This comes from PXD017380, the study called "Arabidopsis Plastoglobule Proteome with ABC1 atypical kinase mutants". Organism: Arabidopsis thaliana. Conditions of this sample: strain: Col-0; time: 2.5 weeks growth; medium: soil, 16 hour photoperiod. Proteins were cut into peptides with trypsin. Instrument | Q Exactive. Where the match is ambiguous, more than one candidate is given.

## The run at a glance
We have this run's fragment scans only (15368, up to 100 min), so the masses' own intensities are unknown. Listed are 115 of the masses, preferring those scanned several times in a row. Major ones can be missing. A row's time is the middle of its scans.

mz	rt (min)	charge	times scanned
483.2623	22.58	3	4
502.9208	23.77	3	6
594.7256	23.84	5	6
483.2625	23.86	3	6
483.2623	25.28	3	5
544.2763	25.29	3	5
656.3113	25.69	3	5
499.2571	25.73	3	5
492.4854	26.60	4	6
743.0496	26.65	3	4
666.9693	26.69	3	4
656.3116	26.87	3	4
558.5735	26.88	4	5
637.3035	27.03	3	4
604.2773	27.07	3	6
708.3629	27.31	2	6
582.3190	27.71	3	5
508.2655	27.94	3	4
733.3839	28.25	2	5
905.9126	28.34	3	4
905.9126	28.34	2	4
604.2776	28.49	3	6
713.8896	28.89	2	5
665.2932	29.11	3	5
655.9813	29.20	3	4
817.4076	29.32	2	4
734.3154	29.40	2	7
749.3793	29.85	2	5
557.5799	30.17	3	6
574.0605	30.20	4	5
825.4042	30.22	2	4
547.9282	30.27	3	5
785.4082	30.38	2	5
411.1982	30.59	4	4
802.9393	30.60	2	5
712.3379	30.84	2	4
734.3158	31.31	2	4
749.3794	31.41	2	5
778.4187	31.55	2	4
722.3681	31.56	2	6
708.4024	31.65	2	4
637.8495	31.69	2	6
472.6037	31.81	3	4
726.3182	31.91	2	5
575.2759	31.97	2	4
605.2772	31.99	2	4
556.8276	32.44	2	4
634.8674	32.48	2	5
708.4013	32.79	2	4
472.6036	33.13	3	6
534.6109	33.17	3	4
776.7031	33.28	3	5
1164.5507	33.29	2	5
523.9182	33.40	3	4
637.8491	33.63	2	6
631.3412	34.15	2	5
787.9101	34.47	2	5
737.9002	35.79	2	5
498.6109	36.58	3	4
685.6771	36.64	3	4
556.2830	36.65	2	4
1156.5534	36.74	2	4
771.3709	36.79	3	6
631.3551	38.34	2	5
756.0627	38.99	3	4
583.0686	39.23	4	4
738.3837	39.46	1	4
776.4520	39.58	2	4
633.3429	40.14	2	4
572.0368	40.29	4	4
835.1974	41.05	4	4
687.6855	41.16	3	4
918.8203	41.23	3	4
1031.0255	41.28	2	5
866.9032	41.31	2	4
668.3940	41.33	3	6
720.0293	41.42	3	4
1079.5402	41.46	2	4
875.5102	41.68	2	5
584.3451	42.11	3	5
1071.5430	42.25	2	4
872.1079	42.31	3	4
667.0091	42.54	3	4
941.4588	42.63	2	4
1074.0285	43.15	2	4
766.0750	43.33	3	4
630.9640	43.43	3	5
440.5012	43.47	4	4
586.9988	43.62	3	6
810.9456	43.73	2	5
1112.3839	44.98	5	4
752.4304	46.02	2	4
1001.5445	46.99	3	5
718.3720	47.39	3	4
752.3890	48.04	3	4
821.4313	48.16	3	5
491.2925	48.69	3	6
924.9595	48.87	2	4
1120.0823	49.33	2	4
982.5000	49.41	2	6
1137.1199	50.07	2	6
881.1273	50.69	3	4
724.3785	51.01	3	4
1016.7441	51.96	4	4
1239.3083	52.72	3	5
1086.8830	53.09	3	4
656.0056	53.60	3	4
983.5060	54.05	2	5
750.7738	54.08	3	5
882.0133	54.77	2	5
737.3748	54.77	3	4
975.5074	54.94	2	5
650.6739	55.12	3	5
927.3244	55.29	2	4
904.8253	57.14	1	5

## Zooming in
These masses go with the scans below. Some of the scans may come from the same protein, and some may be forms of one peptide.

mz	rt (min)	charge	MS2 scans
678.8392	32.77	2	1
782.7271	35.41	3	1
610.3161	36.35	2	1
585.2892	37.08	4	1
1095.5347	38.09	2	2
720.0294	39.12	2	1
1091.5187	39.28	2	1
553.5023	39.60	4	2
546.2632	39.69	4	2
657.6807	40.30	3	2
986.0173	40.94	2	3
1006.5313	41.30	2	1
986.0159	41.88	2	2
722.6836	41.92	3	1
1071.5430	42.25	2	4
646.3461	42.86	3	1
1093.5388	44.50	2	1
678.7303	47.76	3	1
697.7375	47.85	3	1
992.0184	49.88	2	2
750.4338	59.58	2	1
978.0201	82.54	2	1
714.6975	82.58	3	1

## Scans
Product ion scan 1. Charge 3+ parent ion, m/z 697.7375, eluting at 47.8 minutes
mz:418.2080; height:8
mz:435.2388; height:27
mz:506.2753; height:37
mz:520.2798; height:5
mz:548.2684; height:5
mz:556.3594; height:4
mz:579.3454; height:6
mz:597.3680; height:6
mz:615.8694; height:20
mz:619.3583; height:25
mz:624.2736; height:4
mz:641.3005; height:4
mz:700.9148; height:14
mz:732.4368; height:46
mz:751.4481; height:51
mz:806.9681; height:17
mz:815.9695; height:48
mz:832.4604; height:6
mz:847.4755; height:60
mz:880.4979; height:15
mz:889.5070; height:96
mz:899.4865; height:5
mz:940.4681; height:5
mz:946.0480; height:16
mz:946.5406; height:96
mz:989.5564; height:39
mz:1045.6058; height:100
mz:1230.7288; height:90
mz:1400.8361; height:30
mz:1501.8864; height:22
Rank 1: LSIFETGIK(+57.02)VVDLLAPYR, probability 90%
Matched peaks:
418.2080,y3-NH3
435.2388,y3
506.2753,y4
615.8694,y10^2
619.3583,y5
700.9148,y12^2
732.4368,y6
751.4481,y13^2
806.9681,y14-H2O^2
815.9695,y14^2
847.4755,y7
880.4979,y15-H2O^2
889.5070,y15^2
946.0480,y16^2
946.5406,y8
989.5564,y17^2
1045.6058,y9
1230.7288,y10
1400.8361,y12
1501.8864,y13

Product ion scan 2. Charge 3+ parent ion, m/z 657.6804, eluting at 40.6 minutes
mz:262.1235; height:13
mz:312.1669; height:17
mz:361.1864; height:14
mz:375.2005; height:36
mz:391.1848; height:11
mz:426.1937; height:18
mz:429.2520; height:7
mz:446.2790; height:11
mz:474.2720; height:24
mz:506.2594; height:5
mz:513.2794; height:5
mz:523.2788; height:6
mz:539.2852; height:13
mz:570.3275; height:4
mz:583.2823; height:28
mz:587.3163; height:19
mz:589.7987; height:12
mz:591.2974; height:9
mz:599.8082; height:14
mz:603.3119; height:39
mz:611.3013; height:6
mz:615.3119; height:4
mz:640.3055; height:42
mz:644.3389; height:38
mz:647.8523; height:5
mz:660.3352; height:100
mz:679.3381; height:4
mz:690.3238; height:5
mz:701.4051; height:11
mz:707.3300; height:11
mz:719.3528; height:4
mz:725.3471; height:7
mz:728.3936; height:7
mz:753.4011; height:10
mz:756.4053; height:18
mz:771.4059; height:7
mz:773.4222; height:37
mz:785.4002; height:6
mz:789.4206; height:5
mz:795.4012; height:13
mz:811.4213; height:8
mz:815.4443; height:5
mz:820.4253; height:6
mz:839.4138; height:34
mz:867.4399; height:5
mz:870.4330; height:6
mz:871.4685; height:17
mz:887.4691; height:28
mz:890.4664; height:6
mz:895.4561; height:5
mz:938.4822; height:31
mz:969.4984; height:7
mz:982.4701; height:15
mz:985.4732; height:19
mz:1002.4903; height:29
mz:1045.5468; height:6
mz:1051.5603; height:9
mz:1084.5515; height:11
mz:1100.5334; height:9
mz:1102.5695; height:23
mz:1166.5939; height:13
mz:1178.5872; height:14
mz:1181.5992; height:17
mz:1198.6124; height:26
Rank 1: no confident match

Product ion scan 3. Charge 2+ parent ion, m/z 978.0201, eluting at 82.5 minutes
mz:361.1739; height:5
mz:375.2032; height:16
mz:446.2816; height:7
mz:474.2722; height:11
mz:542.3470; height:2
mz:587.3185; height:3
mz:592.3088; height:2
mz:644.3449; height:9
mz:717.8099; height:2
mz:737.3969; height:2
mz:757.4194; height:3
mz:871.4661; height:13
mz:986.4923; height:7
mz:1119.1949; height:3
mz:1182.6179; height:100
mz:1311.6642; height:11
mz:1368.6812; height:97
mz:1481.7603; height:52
Rank 1: IFNVLGEPVDNLGPVDTR, probability 99%
Matched peaks:
375.2032,b3
474.2722,b4
587.3185,y5
644.3449,y6
757.4194,y7
871.4661,y8
986.4923,y9
1182.6179,y11
1311.6642,y12
1368.6812,y13
1481.7603,y14

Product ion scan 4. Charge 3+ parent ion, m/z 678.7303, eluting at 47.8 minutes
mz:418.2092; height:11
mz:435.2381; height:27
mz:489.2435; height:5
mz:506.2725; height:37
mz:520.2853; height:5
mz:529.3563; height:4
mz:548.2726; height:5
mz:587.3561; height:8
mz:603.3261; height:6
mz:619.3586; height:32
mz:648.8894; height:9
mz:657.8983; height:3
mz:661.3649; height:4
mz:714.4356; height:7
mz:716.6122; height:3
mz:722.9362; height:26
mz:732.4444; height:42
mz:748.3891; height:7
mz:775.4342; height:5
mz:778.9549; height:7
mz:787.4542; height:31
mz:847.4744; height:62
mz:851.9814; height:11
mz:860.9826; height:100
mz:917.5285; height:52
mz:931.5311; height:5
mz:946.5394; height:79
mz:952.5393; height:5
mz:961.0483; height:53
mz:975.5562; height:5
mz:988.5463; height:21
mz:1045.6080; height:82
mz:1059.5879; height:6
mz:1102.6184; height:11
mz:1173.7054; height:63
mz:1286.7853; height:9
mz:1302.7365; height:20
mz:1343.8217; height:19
Relative to scan 1, the neutral mass is about 57.02 Da lighter. Recurring here: that scan's y3, y4, y5, y6, y7, y8 and y9. Shifted by that mass, divided by the ion's charge: scan 1's y10 to 1173.7054, y10^2 to 587.3561, y12 to 1343.8217, y13^2 to 722.9362, y14^2 to 787.4542.
Rank 1: LSIFETGIKVVDLLAPYR, probability 99%
Matched peaks:
418.2092,y3-NH3
435.2381,y3
489.2435,y4-NH3
506.2725,y4
587.3561,y10^2
619.3586,y5
722.9362,y13^2
732.4444,y6
748.3891,b7
787.4542,y14^2
847.4744,y7
851.9814,y15-H2O^2
860.9826,y15^2
917.5285,y16^2
946.5394,y8
952.5393,y17-NH3^2
961.0483,y17^2
1045.6080,y9
1173.7054,y10
1286.7853,y11
1302.7365,b12
1343.8217,y12

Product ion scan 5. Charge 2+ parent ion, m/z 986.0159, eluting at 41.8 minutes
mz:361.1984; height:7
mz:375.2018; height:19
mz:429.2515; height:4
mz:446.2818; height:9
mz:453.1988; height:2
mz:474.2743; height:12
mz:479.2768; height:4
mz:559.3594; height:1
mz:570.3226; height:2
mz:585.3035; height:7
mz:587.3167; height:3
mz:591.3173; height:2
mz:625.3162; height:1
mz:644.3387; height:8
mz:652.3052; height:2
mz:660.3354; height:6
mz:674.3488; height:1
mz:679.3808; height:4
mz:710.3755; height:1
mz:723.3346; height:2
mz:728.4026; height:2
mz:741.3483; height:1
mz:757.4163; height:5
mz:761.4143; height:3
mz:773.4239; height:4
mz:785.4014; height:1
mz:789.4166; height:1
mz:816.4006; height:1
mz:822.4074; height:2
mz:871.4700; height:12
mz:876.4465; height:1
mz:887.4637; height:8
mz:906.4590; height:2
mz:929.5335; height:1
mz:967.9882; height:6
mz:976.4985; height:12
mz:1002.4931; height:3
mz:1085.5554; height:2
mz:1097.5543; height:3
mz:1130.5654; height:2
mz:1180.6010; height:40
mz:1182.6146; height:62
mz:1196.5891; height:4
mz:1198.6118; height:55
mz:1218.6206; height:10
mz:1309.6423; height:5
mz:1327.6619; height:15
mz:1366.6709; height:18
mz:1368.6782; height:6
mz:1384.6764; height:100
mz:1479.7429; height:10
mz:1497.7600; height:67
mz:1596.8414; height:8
Against scan 3, this peptide measures about 15.99 Da heavier. Shared peaks include that scan's b3, b4, y5, y6, y7 and y8. Shifted by that mass: that scan's y11 to 1198.6118, y12 to 1327.6619, y13 to 1384.6764, y14 to 1497.7600.
Rank 1: IFNVLGEP(+15.99)VDNLGPVDTR, probability 70%; or another sequence or form, probability 30%
Matched peaks:
375.2018,b3
474.2743,b4
570.3226,b5-NH3
587.3167,y5
644.3387,y6
757.4163,y7
773.4239,b7
871.4700,y8
1085.5554,y10
1180.6010,y11-H2O
1196.5891,b11-H2O
1198.6118,y11
1309.6423,y12-H2O
1327.6619,y12
1366.6709,y13-H2O
1384.6764,y13
1479.7429,y14-H2O
1497.7600,y14
1596.8414,y15

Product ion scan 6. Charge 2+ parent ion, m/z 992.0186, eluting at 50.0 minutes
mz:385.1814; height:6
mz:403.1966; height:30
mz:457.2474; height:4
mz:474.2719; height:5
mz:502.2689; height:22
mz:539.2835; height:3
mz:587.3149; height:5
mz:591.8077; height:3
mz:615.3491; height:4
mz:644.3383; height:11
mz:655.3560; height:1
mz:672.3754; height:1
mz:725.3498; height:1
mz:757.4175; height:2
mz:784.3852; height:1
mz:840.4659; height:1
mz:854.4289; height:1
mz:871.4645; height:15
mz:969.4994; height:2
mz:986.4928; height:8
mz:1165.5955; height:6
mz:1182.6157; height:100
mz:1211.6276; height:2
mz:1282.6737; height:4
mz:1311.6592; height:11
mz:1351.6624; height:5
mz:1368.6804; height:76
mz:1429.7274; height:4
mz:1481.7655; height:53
Against scan 3, this peptide measures about 28.00 Da heavier. Shared peaks include scan 3's y6, y7, y8, y9, y11, y12, y13 and y14. Moved by the same mass: that scan's b3 to 403.1966, b4 to 502.2689.
Rank 1: (+27.99)-IFNVLGEPVDNLGPVDTR, probability 80%; or another sequence or form, probability 20%
Matched peaks:
403.1966,b3
474.2719,a4
502.2689,b4
539.2835,internal PVDNL
587.3149,y5
591.8077,y11^2
615.3491,b5
644.3383,y6
655.3560,b6-NH3
672.3754,b6
757.4175,y7
784.3852,b7-NH3
854.4289,y8-NH3
871.4645,y8
986.4928,y9
1165.5955,y11-NH3
1182.6157,y11
1311.6592,y12
1351.6624,y13-NH3
1368.6804,y13
1481.7655,y14

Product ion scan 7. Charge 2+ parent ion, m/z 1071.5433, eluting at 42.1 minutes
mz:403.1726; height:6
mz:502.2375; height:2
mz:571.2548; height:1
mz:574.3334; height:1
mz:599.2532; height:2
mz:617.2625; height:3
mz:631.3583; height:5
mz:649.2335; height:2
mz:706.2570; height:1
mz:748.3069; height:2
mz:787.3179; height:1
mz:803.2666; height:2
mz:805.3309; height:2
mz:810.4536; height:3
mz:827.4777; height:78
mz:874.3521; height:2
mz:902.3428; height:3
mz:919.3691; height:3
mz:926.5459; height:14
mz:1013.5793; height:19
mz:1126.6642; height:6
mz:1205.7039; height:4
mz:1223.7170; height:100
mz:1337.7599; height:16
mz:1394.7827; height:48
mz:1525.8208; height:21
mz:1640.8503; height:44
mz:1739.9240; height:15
Rank 1: GMDVVDMGNPLSVPVGGATLGR, probability 99%
Matched peaks:
502.2375,b5
574.3334,y6
599.2532,b6-H2O
617.2625,b6
631.3583,y7
748.3069,b7
787.3179,b8-H2O
805.3309,b8
810.4536,y9-NH3
827.4777,y9
902.3428,b9-NH3
919.3691,b9
926.5459,y10
1013.5793,y11
1126.6642,y12
1205.7039,y13-H2O
1223.7170,y13
1337.7599,y14
1394.7827,y15
1525.8208,y16
1640.8503,y17
1739.9240,y18

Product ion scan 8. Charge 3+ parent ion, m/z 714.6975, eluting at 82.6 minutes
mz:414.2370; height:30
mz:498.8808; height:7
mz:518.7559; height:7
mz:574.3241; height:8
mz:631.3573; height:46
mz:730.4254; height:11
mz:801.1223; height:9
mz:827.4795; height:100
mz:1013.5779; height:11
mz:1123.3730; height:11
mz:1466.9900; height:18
Same neutral mass as scan 7, in a different charge state, but 40 min later. The peaks in common include scan 7's y6, y7, y9 and y11.
Rank 1: GMDVVDMGNPLSVPVGGATLGR, probability 60%; or another sequence or form, probability 40%
Matched peaks:
414.2370,y9^2
574.3241,y6
631.3573,y7
730.4254,y8
827.4795,y9
1013.5779,y11

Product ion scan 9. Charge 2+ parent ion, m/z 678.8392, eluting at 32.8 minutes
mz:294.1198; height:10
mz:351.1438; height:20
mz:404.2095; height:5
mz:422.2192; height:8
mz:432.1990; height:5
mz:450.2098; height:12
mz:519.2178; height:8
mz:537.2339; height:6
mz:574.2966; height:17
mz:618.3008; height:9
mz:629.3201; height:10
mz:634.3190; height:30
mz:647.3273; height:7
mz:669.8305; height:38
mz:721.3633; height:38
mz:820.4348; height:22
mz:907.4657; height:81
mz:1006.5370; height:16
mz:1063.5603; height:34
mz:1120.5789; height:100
Rank 1: (+27.99)-AHGGVSVFGGVGER, probability 90%
Matched peaks:
294.1198,b3
351.1438,b4
422.2192,a5
432.1990,b5-H2O
450.2098,b5
537.2339,b6
574.2966,y6
618.3008,b7-H2O
629.3201,y13^2
669.8305,parent-H2O^2
721.3633,y7
820.4348,y8
907.4657,y9
1006.5370,y10
1063.5603,y11
1120.5789,y12

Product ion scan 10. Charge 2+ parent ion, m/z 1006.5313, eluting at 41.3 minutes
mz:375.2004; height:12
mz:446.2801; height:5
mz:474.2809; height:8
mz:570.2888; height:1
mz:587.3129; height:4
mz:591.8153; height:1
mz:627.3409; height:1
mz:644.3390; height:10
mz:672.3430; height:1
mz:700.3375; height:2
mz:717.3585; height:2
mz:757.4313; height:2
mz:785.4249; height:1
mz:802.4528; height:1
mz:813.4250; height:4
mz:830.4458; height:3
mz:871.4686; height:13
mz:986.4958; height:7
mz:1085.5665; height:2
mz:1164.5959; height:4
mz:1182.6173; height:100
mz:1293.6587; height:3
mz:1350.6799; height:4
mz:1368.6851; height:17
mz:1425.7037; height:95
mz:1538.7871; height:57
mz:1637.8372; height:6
Against scan 3, the neutral mass is about 57.02 Da heavier. Recurring here: that scan's b3, y5, y6, y7, y8, y9 and y11. Shifted by that mass: that scan's y12 to 1368.6851, y13 to 1425.7037, y14 to 1538.7871.
Rank 1: IFNVLGE(+57.02)PVDNLGPVDTR, probability 90%
Matched peaks:
375.2004,b3
570.2888,y5-NH3
587.3129,y5
591.8153,y11^2
644.3390,y6
757.4313,y7
802.4528,a7
813.4250,b7-NH3
830.4458,b7
871.4686,y8
986.4958,y9
1085.5665,y10
1164.5959,y11-H2O
1182.6173,y11
1350.6799,y12-H2O
1368.6851,y12
1425.7037,y13
1538.7871,y14

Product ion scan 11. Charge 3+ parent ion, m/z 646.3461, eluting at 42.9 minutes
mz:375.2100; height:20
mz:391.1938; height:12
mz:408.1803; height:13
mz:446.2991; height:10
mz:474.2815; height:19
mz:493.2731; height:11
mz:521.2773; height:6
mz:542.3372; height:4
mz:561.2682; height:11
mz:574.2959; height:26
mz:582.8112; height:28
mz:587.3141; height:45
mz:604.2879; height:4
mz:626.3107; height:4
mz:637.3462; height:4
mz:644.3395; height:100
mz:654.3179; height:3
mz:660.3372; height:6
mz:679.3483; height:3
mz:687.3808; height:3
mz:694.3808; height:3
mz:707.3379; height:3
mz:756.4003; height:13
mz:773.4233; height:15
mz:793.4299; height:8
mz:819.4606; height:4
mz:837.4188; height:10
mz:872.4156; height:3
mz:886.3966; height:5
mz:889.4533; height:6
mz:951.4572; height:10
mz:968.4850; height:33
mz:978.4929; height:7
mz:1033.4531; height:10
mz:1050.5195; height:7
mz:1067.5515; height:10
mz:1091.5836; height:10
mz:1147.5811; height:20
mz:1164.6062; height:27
Rank 1: IFNVLGEPVD(-18.01)NLGPVDTR, probability 40%; or another sequence or form, probability 60%
Matched peaks:
375.2100,b3
391.1938,y3
521.2773,internal PVD(-18.01)NL
574.2959,y11-NH3^2
582.8112,y11^2
587.3141,y5
644.3395,y6
756.4003,b7-NH3
773.4233,b7
951.4572,y9-NH3
968.4850,y9
1050.5195,y10-NH3
1067.5515,y10
1147.5811,y11-NH3
1164.6062,y11

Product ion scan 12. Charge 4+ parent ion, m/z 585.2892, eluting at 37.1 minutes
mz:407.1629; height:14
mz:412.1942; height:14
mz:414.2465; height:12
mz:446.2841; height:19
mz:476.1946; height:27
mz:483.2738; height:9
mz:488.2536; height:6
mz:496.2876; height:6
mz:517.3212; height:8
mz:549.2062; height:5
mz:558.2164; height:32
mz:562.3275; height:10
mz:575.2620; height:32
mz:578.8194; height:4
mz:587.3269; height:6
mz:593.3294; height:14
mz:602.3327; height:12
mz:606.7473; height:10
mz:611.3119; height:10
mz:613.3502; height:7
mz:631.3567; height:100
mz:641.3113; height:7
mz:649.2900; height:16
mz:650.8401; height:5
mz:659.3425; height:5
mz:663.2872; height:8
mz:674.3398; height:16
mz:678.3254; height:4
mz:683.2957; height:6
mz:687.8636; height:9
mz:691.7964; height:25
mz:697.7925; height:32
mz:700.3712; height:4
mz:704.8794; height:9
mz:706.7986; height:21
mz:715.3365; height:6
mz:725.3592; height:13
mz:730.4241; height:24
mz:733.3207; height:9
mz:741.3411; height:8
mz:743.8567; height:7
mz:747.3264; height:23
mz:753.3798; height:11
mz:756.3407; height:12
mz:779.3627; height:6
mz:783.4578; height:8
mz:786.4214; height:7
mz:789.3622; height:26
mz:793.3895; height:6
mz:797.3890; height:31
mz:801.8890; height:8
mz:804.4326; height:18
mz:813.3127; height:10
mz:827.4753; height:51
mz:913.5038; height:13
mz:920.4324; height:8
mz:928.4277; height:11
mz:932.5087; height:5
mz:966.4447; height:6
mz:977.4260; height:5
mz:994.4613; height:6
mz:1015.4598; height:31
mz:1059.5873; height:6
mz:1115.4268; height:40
Against scan 7, the neutral mass is about 196.06 Da heavier. Shared peaks include that scan's y7 and y9. Shifted by that mass: scan 7's b6 to 813.3127 (b7 here), b9 to 1115.4268 (b10 here).
Rank 1: RGM(+15.99)DVVDMGNPLSVPVGGATLGR with an aluminium ion in place of three protons (+23.958 Da) (unlocalised), probability 90%
Matched peaks:
407.1629,b7^2
412.1942,b4-CH4SO
414.2465,y9^2
476.1946,b4
517.3212,y5
549.2062,b10-H2O^2
558.2164,b10^2
575.2620,b5
606.7473,b11^2
613.3502,y7-H2O
631.3567,y7
663.2872,b12^2
674.3398,b6
697.7925,b13-H2O^2
706.7986,b13^2
730.4241,y8
747.3264,b14-H2O^2
756.3407,b14^2
813.3127,b7
827.4753,y9
1115.4268,b10

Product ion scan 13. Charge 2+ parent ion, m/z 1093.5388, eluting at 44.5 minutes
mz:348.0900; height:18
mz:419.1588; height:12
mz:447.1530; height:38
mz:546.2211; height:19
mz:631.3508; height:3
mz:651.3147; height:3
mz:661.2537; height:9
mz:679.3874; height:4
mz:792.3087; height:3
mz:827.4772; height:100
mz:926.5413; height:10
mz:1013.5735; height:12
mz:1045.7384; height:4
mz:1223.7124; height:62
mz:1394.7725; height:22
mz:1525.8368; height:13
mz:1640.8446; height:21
Rank 1: (+27.99)-GM(+15.99)DVVDMGNPLSVPVGGATLGR, probability 40%; or another sequence or form, probability 60%
Matched peaks:
348.0900,b3
419.1588,a4
447.1530,b4
546.2211,b5
631.3508,y7
661.2537,b6
827.4772,y9
926.5413,y10
1013.5735,y11
1223.7124,y13
1394.7725,y15
1525.8368,y16
1640.8446,y17

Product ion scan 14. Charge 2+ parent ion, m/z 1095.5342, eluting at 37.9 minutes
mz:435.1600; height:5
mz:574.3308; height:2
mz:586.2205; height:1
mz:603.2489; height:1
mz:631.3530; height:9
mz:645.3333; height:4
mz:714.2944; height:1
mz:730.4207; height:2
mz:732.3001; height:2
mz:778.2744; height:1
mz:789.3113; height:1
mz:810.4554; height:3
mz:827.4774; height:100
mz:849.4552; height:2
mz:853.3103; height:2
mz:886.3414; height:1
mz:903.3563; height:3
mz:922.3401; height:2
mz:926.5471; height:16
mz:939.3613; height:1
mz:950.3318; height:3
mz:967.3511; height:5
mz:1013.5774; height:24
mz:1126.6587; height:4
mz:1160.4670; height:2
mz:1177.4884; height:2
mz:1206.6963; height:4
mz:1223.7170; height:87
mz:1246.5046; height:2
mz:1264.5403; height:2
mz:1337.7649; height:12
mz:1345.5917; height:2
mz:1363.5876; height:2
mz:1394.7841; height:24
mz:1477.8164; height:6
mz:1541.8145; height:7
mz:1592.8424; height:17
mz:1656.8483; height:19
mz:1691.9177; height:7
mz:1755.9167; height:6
Relative to scan 7, this peptide measures about 47.98 Da heavier. The peaks in common include that scan's y7, y9, y10, y11, y12, y13, y14 and y15. Shifted by that mass: that scan's b8 to 853.3103, b9 to 967.3511.
Rank 1: GM(+31.99)DVVDM(+15.99)GNPLSVPVGGATLGR, probability 85%; or another sequence or form, probability 15%
Matched peaks:
435.1600,b4
574.3308,y6
631.3530,y7
730.4207,y8
778.2744,b7-H2O
789.3113,b8-CH4SO
810.4554,y9-NH3
827.4774,y9
853.3103,b8
903.3563,b9-CH4SO
926.5471,y10
939.3613,a9
950.3318,b9-NH3
967.3511,b9
1013.5774,y11
1126.6587,y12
1160.4670,b11-NH3
1177.4884,b11
1206.6963,y13-NH3
1223.7170,y13
1246.5046,b12-H2O
1264.5403,b12
1337.7649,y14
1345.5917,b13-H2O
1363.5876,b13
1394.7841,y15
1477.8164,y16-CH4SO
1541.8145,y16
1592.8424,y17-CH4SO
1656.8483,y17
1691.9177,y18-CH4SO
1755.9167,y18

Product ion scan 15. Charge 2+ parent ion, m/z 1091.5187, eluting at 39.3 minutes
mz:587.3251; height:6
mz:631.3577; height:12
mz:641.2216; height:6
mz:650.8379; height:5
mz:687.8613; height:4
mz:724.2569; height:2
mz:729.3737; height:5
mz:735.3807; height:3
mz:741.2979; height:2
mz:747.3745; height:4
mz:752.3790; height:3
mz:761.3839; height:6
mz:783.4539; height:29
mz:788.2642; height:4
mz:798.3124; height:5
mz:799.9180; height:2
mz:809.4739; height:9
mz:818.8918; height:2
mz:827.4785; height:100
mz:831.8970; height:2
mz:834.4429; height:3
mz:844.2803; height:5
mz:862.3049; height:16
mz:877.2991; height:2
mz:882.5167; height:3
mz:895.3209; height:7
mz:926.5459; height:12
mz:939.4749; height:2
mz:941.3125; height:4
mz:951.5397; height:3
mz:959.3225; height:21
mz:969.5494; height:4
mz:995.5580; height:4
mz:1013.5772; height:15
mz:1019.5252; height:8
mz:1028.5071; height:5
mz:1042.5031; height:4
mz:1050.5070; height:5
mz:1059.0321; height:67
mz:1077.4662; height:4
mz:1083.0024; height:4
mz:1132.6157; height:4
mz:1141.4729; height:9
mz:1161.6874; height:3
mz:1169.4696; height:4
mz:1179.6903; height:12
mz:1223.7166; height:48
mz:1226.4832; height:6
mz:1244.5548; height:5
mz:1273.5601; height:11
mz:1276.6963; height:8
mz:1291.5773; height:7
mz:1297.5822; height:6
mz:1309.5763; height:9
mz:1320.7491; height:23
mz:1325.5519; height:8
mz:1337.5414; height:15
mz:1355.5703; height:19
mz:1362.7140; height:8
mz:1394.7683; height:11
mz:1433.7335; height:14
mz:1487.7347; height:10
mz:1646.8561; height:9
Rank 1: GMDVVDM(+15.99)GNPLSVPVGGATLGR with an aluminium ion in place of three protons (+23.958 Da); the site is not settled, probability 40%; or another sequence or form, probability 60%
Matched peaks:
631.3577,y7
641.2216,b6
724.2569,b7-CH4SO
788.2642,b7
809.4739,y9-H2O
827.4785,y9
895.3209,b9-CH4SO
926.5459,y10
941.3125,b9-H2O
959.3225,b9
995.5580,y11-H2O
1013.5772,y11
1083.0024,parent-NH3^2
1141.4729,a11
1169.4696,b11
1223.7166,y13
1320.7491,y14-NH3
1337.5414,b13-H2O
1355.5703,b13
1394.7683,y15

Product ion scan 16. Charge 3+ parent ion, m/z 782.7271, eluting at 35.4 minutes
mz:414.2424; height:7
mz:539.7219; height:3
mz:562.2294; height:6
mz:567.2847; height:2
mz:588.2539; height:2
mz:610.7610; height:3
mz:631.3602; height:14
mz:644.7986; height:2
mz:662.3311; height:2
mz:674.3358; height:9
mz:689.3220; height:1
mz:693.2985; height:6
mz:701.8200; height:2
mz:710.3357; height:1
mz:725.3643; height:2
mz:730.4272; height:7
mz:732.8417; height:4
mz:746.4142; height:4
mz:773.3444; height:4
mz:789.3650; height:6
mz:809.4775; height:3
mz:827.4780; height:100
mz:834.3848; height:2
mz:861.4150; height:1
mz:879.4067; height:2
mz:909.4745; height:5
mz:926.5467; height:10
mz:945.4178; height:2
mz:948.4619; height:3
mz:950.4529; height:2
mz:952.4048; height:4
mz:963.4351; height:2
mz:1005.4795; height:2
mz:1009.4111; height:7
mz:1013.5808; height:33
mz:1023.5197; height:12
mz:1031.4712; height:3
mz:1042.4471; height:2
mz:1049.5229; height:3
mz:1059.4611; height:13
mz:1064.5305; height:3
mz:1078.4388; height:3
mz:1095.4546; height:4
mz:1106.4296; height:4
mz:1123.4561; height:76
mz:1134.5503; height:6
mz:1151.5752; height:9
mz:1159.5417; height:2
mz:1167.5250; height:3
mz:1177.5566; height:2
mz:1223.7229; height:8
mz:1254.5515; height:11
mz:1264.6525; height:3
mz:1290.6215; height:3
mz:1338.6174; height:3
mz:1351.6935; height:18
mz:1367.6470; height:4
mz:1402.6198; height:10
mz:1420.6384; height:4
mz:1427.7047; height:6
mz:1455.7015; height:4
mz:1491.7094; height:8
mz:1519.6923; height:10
Relative to scan 14, this peptide measures about 156.11 Da heavier. Shared peaks include that scan's y7, y8, y9, y10, y11 and y13. Moved by the same mass: scan 14's b8 to 1009.4111 (b9 here), b9 to 1123.4561 (b10 here), b12 to 1420.6384 (b13 here), b13 to 1519.6923 (b14 here).
Rank 1: RGM(+15.99)DVVDM(+31.99)GNPLSVPVGGATLGR, probability 90%
Matched peaks:
414.2424,y9^2
562.2294,b10^2
610.7610,b11^2
631.3602,y7
674.3358,b6
701.8200,b13-H2O^2
725.3643,b7-CH4SO
730.4272,y8
789.3650,b7
809.4775,y9-H2O
827.4780,y9
926.5467,y10
945.4178,b9-CH4SO
952.4048,b8
1009.4111,b9
1013.5808,y11
1049.5229,b21-NH3^2
1059.4611,b10-CH4SO
1106.4296,b10-NH3
1123.4561,b10
1223.7229,y13
1402.6198,b13-H2O
1420.6384,b13
1455.7015,b14-CH4SO
1491.7094,a14
1519.6923,b14

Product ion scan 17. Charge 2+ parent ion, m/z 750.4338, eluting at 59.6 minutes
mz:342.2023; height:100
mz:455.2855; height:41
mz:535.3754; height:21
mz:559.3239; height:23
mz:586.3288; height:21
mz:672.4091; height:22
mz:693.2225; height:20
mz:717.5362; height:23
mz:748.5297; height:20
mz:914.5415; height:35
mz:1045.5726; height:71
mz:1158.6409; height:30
Rank 1: (+27.99)-TVLIMELINNIAK, probability 40%; or another sequence or form, probability 60%
Matched peaks:
342.2023,b3
455.2855,b4
559.3239,y5
586.3288,b5
672.4091,y6
914.5415,y8
1045.5726,y9
1158.6409,y10

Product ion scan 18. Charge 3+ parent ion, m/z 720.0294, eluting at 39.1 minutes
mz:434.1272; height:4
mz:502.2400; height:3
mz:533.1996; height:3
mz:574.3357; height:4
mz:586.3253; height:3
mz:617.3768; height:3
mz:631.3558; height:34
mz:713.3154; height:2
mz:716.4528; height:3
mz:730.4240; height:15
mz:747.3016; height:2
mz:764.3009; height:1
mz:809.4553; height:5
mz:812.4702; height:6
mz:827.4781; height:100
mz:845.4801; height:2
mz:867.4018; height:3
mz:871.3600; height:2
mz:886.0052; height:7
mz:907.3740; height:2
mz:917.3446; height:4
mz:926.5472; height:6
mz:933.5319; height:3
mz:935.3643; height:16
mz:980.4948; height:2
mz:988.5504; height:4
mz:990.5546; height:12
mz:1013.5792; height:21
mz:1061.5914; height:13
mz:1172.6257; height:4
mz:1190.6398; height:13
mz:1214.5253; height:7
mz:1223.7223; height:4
Against scan 7, the neutral mass is about 15.99 Da heavier. The peaks in common include scan 7's b5, y6, y7, y9, y10, y11 and y13. Shifted by that mass: that scan's b7 to 764.3009, b9 to 935.3643.
Rank 1: GMDVVDM(+15.99)GNPLSVPVGGATLGR, probability 80%; or GM(+15.99)DVVDMGNPLSVPVGGATLGR, probability 10%
Same sequence; the site is what is uncertain.
Matched peaks, taking the likeliest candidate:
502.2400,b5
574.3357,y6
631.3558,y7
730.4240,y8
764.3009,b7
827.4781,y9
907.3740,a9
926.5472,y10
935.3643,b9
1013.5792,y11
1214.5253,b12-H2O
1223.7223,y13

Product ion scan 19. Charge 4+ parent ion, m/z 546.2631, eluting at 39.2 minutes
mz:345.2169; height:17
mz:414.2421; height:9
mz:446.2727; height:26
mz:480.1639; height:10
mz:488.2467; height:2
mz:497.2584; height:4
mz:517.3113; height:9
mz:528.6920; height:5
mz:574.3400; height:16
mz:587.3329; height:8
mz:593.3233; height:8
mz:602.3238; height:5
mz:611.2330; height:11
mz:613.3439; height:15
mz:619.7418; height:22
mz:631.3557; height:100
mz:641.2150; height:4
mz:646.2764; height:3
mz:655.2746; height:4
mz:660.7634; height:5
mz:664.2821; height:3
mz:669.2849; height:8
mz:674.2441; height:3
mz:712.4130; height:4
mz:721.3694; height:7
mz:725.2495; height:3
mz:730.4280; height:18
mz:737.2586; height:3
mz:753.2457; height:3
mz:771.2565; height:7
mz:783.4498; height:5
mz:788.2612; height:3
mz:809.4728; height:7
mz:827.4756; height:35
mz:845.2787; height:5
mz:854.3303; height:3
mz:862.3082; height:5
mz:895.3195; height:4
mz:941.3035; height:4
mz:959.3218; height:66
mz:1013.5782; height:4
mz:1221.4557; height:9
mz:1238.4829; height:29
Compared with scan 12, this peptide measures about 156.10 Da lighter. Shared peaks include scan 12's y5, y7, y8, y9 and y9^2. Moved by the same mass: that scan's b10 to 959.3218 (b9 here).
Rank 1: GMDVVDM(+15.99)GNPLSVPVGGATLGR with an aluminium ion in place of three protons (+23.958 Da) (unlocalised), probability 75%; or GM(+15.99)DVVDMGNPLSVPVGGATLGR + an aluminium ion in place of three protons (+23.958 Da) (site open), probability 10%
Same sequence; the site is what is uncertain.
Matched peaks, taking the likeliest candidate:
414.2421,y9^2
446.2727,y4
517.3113,y5
613.3439,y7-H2O
631.3557,y7
641.2150,b6
712.4130,y8-H2O
730.4280,y8
788.2612,b7
809.4728,y9-H2O
827.4756,y9
845.2787,b8
895.3195,b9-CH4SO
941.3035,b9-H2O
959.3218,b9
1013.5782,y11
1238.4829,b12-H2O

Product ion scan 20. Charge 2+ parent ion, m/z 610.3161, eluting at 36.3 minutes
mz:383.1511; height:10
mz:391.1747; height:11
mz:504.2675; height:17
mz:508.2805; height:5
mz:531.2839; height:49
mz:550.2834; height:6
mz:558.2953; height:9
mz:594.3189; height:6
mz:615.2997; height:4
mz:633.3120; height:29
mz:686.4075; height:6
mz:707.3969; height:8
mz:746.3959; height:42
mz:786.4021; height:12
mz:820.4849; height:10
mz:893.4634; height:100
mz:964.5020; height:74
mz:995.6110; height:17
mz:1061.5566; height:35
Rank 1: SAPAFIELDT(+27.99)K, probability 85%; or another sequence or form, probability 15%
Matched peaks:
504.2675,y4
531.2839,y9^2
558.2953,internal PAFIE
615.2997,y5-H2O
633.3120,y5
746.3959,y6
893.4634,y7
964.5020,y8
1061.5566,y9

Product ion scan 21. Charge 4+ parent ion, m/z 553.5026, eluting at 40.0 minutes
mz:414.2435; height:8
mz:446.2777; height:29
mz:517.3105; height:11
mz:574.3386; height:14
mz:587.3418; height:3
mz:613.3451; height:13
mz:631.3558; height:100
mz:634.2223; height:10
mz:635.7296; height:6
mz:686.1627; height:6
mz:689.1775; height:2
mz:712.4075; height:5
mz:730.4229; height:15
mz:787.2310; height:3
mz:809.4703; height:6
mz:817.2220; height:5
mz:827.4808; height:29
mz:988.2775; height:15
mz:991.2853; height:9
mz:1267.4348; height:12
Rank 1: GM(+15.99)DVVDMGNPLSVPVGGATLGR with an iron(III) ion in place of three protons (+52.911 Da); the site is not settled, probability 30%; or GMDVVDM(+15.99)GNPLSVPVGGATLGR, carrying an iron(III) ion in place of three protons (+52.911 Da) at an undetermined site, probability 10%; or another sequence or form, probability 60%
Same sequence; the site is what is uncertain.
Matched peaks, taking the likeliest candidate:
414.2435,y9^2
446.2777,y4
517.3105,y5
574.3386,y6
613.3451,y7-H2O
631.3558,y7
686.1627,b6
712.4075,y8-H2O
730.4229,y8
809.4703,y9-H2O
817.2220,b7
827.4808,y9
988.2775,b9
1267.4348,b12-H2O

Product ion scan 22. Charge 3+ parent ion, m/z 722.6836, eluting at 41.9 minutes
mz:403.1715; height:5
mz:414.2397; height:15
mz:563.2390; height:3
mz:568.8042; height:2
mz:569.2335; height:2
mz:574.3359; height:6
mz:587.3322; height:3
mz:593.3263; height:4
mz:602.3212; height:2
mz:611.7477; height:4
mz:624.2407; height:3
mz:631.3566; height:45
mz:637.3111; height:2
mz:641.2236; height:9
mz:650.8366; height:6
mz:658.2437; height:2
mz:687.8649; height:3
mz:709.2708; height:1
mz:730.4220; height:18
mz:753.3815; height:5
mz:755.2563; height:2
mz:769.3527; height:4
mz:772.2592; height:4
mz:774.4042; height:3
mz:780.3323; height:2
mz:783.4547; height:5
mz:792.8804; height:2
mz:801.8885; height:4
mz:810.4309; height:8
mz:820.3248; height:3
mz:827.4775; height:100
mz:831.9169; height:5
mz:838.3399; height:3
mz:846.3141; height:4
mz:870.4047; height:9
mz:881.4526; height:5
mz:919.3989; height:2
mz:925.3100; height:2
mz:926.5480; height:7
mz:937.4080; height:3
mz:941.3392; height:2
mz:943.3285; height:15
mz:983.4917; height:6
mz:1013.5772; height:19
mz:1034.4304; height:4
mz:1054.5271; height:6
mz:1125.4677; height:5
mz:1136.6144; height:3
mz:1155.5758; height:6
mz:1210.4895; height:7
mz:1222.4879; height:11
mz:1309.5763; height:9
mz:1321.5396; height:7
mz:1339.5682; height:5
Rank 1: GMDVVDMGNPLSVPVGGATLGR, carrying an aluminium ion in place of three protons (+23.958 Da) at an undetermined site, probability 40%; or another sequence or form, probability 60%
Matched peaks:
403.1715,b4
414.2397,y9^2
574.3359,y6
631.3566,y7
641.2236,b6
730.4220,y8
772.2592,b7
827.4775,y9
925.3100,b9-H2O
926.5480,y10
943.3285,b9
1013.5772,y11
1222.4879,b12-H2O
1321.5396,b13-H2O
1339.5682,b13

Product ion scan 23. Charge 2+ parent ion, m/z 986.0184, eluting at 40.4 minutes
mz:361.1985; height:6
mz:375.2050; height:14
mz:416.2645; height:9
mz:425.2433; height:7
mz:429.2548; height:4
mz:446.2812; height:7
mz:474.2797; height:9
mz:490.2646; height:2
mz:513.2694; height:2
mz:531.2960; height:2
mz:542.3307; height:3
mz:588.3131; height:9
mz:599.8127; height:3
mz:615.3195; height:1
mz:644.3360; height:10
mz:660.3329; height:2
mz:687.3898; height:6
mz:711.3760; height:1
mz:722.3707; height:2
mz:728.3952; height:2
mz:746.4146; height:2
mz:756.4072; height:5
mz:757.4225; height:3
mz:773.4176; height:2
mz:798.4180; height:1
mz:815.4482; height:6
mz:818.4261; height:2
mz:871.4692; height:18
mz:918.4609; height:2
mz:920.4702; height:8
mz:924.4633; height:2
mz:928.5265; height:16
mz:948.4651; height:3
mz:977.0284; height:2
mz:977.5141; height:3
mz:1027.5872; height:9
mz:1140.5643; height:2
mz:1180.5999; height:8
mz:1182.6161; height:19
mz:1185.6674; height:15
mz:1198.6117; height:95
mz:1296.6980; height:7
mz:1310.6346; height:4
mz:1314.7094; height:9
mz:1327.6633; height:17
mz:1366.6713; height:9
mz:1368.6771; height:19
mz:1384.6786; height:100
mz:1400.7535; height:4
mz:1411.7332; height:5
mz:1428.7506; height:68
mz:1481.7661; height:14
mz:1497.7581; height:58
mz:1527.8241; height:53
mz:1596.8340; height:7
Rank 1: IFNVLGEP(+15.99)VDNLGPVDTR, probability 40%; or another sequence or form, probability 60%
Matched peaks:
375.2050,b3
446.2812,a4
474.2797,b4
490.2646,y4
599.8127,y11^2
644.3360,y6
756.4072,b7-NH3
757.4225,y7
773.4176,b7
871.4692,y8
920.4702,y17-H2O^2
977.5141,parent-NH3^2
1180.5999,y11-H2O
1198.6117,y11
1310.6346,y12-NH3
1366.6713,y13-H2O
1384.6786,y13
1481.7661,b14
1497.7581,y14
1596.8340,y15

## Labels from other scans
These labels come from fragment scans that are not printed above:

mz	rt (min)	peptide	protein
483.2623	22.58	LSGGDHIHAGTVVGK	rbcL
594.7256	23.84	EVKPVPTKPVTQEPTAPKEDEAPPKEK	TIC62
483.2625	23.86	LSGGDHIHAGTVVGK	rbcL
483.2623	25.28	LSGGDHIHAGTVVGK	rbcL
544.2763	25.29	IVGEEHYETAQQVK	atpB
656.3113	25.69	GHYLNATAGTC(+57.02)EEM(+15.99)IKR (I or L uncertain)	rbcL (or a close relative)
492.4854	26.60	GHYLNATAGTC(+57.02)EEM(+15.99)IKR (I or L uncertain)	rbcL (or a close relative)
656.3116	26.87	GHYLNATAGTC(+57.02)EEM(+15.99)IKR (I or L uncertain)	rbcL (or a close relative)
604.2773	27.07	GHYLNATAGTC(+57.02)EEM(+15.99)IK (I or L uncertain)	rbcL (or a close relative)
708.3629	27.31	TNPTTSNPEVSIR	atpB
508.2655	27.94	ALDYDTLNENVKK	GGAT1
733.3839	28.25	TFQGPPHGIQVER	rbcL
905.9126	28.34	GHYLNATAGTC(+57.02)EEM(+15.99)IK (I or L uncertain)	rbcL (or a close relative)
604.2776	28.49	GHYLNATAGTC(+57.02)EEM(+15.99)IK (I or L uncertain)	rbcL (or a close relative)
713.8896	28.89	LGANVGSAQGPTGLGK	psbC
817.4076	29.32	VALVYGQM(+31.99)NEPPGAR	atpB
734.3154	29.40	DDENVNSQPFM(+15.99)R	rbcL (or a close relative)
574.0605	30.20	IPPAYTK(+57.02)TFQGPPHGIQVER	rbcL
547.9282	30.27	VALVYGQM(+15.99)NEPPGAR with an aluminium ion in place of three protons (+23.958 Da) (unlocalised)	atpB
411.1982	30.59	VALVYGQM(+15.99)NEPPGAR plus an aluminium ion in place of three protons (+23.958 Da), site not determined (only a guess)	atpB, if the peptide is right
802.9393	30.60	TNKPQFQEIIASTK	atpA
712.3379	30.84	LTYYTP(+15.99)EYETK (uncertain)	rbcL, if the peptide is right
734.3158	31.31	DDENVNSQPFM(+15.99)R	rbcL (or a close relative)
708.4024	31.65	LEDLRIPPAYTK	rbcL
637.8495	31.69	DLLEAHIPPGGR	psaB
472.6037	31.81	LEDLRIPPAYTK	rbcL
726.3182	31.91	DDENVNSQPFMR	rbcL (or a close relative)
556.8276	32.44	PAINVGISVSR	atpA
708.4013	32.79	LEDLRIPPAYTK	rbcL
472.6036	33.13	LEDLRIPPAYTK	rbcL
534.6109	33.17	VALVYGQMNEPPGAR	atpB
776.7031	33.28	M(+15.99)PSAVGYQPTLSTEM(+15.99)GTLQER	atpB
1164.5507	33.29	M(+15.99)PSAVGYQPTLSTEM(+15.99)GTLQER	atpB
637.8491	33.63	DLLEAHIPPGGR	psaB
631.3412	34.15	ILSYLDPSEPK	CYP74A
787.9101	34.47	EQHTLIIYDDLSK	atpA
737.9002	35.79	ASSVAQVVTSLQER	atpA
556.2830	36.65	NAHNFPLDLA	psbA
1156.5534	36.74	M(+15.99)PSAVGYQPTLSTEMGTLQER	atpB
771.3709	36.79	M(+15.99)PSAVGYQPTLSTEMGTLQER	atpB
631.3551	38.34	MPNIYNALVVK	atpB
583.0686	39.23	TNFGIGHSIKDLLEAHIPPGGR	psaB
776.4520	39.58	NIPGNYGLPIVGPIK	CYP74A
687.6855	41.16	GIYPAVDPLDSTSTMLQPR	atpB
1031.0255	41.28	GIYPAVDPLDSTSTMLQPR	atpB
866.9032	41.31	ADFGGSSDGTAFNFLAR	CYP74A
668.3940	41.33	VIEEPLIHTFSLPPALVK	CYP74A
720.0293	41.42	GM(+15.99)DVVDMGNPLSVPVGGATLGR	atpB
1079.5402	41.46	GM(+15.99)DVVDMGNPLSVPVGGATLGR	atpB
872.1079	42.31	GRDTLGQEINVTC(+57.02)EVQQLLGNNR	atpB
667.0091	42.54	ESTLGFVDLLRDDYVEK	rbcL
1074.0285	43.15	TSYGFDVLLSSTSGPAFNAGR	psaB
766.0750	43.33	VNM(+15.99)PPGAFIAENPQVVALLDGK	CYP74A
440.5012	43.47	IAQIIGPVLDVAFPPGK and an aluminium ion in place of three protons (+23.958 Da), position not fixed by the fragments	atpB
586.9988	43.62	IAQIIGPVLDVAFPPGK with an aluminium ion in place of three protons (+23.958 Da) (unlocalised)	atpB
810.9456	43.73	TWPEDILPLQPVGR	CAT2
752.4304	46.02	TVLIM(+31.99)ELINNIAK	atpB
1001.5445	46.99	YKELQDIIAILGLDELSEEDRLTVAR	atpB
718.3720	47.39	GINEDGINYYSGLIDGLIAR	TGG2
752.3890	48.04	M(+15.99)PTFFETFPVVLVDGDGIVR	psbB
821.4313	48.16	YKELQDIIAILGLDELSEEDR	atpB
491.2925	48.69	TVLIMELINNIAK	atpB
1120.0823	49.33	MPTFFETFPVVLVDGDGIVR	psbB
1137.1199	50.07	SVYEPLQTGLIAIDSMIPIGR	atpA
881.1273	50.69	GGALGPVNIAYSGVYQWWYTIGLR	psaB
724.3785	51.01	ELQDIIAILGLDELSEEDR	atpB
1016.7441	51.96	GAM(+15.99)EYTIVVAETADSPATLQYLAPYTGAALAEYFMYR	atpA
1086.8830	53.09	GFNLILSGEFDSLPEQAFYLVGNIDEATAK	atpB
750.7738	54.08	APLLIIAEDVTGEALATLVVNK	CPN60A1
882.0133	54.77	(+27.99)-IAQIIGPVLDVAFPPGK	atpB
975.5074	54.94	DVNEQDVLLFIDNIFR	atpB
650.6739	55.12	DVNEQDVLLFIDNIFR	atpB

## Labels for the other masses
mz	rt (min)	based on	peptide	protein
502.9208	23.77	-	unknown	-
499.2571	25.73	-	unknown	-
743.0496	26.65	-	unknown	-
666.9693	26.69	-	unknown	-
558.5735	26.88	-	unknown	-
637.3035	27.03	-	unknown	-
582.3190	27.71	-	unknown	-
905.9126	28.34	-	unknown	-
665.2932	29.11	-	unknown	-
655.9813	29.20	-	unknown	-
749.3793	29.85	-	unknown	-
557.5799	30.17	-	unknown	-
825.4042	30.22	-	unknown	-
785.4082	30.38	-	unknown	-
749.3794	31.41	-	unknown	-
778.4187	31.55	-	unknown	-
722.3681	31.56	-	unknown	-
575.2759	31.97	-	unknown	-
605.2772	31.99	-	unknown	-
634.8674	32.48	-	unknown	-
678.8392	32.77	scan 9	(+27.99)-AHGGVSVFGGVGER	atpB
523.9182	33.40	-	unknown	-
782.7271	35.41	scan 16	RGM(+15.99)DVVDM(+31.99)GNPLSVPVGGATLGR	atpB
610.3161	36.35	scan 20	SAPAFIELDT(+27.99)K	atpB
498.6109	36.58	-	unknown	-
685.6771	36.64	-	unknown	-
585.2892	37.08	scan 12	RGM(+15.99)DVVDMGNPLSVPVGGATLGR and an aluminium ion in place of three protons (+23.958 Da), position not fixed by the fragments	atpB
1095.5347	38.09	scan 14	GM(+31.99)DVVDM(+15.99)GNPLSVPVGGATLGR	atpB
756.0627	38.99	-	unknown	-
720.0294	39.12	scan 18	GMDVVDM(+15.99)GNPLSVPVGGATLGR (site uncertain)	atpB
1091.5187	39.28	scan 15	GMDVVDM(+15.99)GNPLSVPVGGATLGR, carrying an aluminium ion in place of three protons (+23.958 Da) at an undetermined site (only a guess)	atpB, if the peptide is right
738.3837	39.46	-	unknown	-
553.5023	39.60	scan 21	GM(+15.99)DVVDMGNPLSVPVGGATLGR with an iron(III) ion in place of three protons (+52.911 Da); the site is not settled (only a guess)	atpB, if the peptide is right
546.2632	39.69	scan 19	GMDVVDM(+15.99)GNPLSVPVGGATLGR with an aluminium ion in place of three protons (+23.958 Da); the site is not settled (site uncertain)	atpB
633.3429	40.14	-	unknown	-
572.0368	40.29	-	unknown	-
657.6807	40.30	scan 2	unknown	-
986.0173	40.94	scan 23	IFNVLGEP(+15.99)VDNLGPVDTR (only a guess)	atpB, if the peptide is right
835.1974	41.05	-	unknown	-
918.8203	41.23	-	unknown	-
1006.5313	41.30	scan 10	IFNVLGE(+57.02)PVDNLGPVDTR	atpB
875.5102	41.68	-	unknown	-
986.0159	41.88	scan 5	IFNVLGEP(+15.99)VDNLGPVDTR (uncertain)	atpB, if the peptide is right
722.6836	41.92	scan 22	GMDVVDMGNPLSVPVGGATLGR with an aluminium ion in place of three protons (+23.958 Da) (unlocalised) (only a guess)	atpB, if the peptide is right
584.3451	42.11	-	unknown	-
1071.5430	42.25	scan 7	GMDVVDMGNPLSVPVGGATLGR	atpB
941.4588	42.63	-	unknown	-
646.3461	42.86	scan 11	IFNVLGEPVD(-18.01)NLGPVDTR (only a guess)	atpB, if the peptide is right
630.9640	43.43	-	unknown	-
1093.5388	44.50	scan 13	(+27.99)-GM(+15.99)DVVDMGNPLSVPVGGATLGR (only a guess)	atpB, if the peptide is right
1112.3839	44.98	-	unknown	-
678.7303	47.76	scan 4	LSIFETGIKVVDLLAPYR	atpB
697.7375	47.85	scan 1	LSIFETGIK(+57.02)VVDLLAPYR	atpB
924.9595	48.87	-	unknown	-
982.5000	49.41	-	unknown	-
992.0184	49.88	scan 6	(+27.99)-IFNVLGEPVDNLGPVDTR (uncertain)	atpB, if the peptide is right
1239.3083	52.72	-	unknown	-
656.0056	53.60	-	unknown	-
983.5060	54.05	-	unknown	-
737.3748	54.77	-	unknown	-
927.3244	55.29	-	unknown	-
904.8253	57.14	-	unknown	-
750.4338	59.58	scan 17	(+27.99)-TVLIMELINNIAK (only a guess)	atpB, if the peptide is right
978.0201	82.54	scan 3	IFNVLGEPVDNLGPVDTR	atpB
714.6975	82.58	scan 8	GMDVVDMGNPLSVPVGGATLGR (uncertain)	atpB, if the peptide is right

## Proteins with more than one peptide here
- Scans 1, 3, 4, 7, 9, 10, 12, 14, 16, 18, 19 and 20: 6 peptides of ATP synthase subunit beta, chloroplastic (atpB, P19366). These scans cover residues 87-127, 135-163 and 192-205 of its 498 residues. Scans 5, 6, 8, 11, 13, 15, 17, 21, 22 and 23 may belong here too.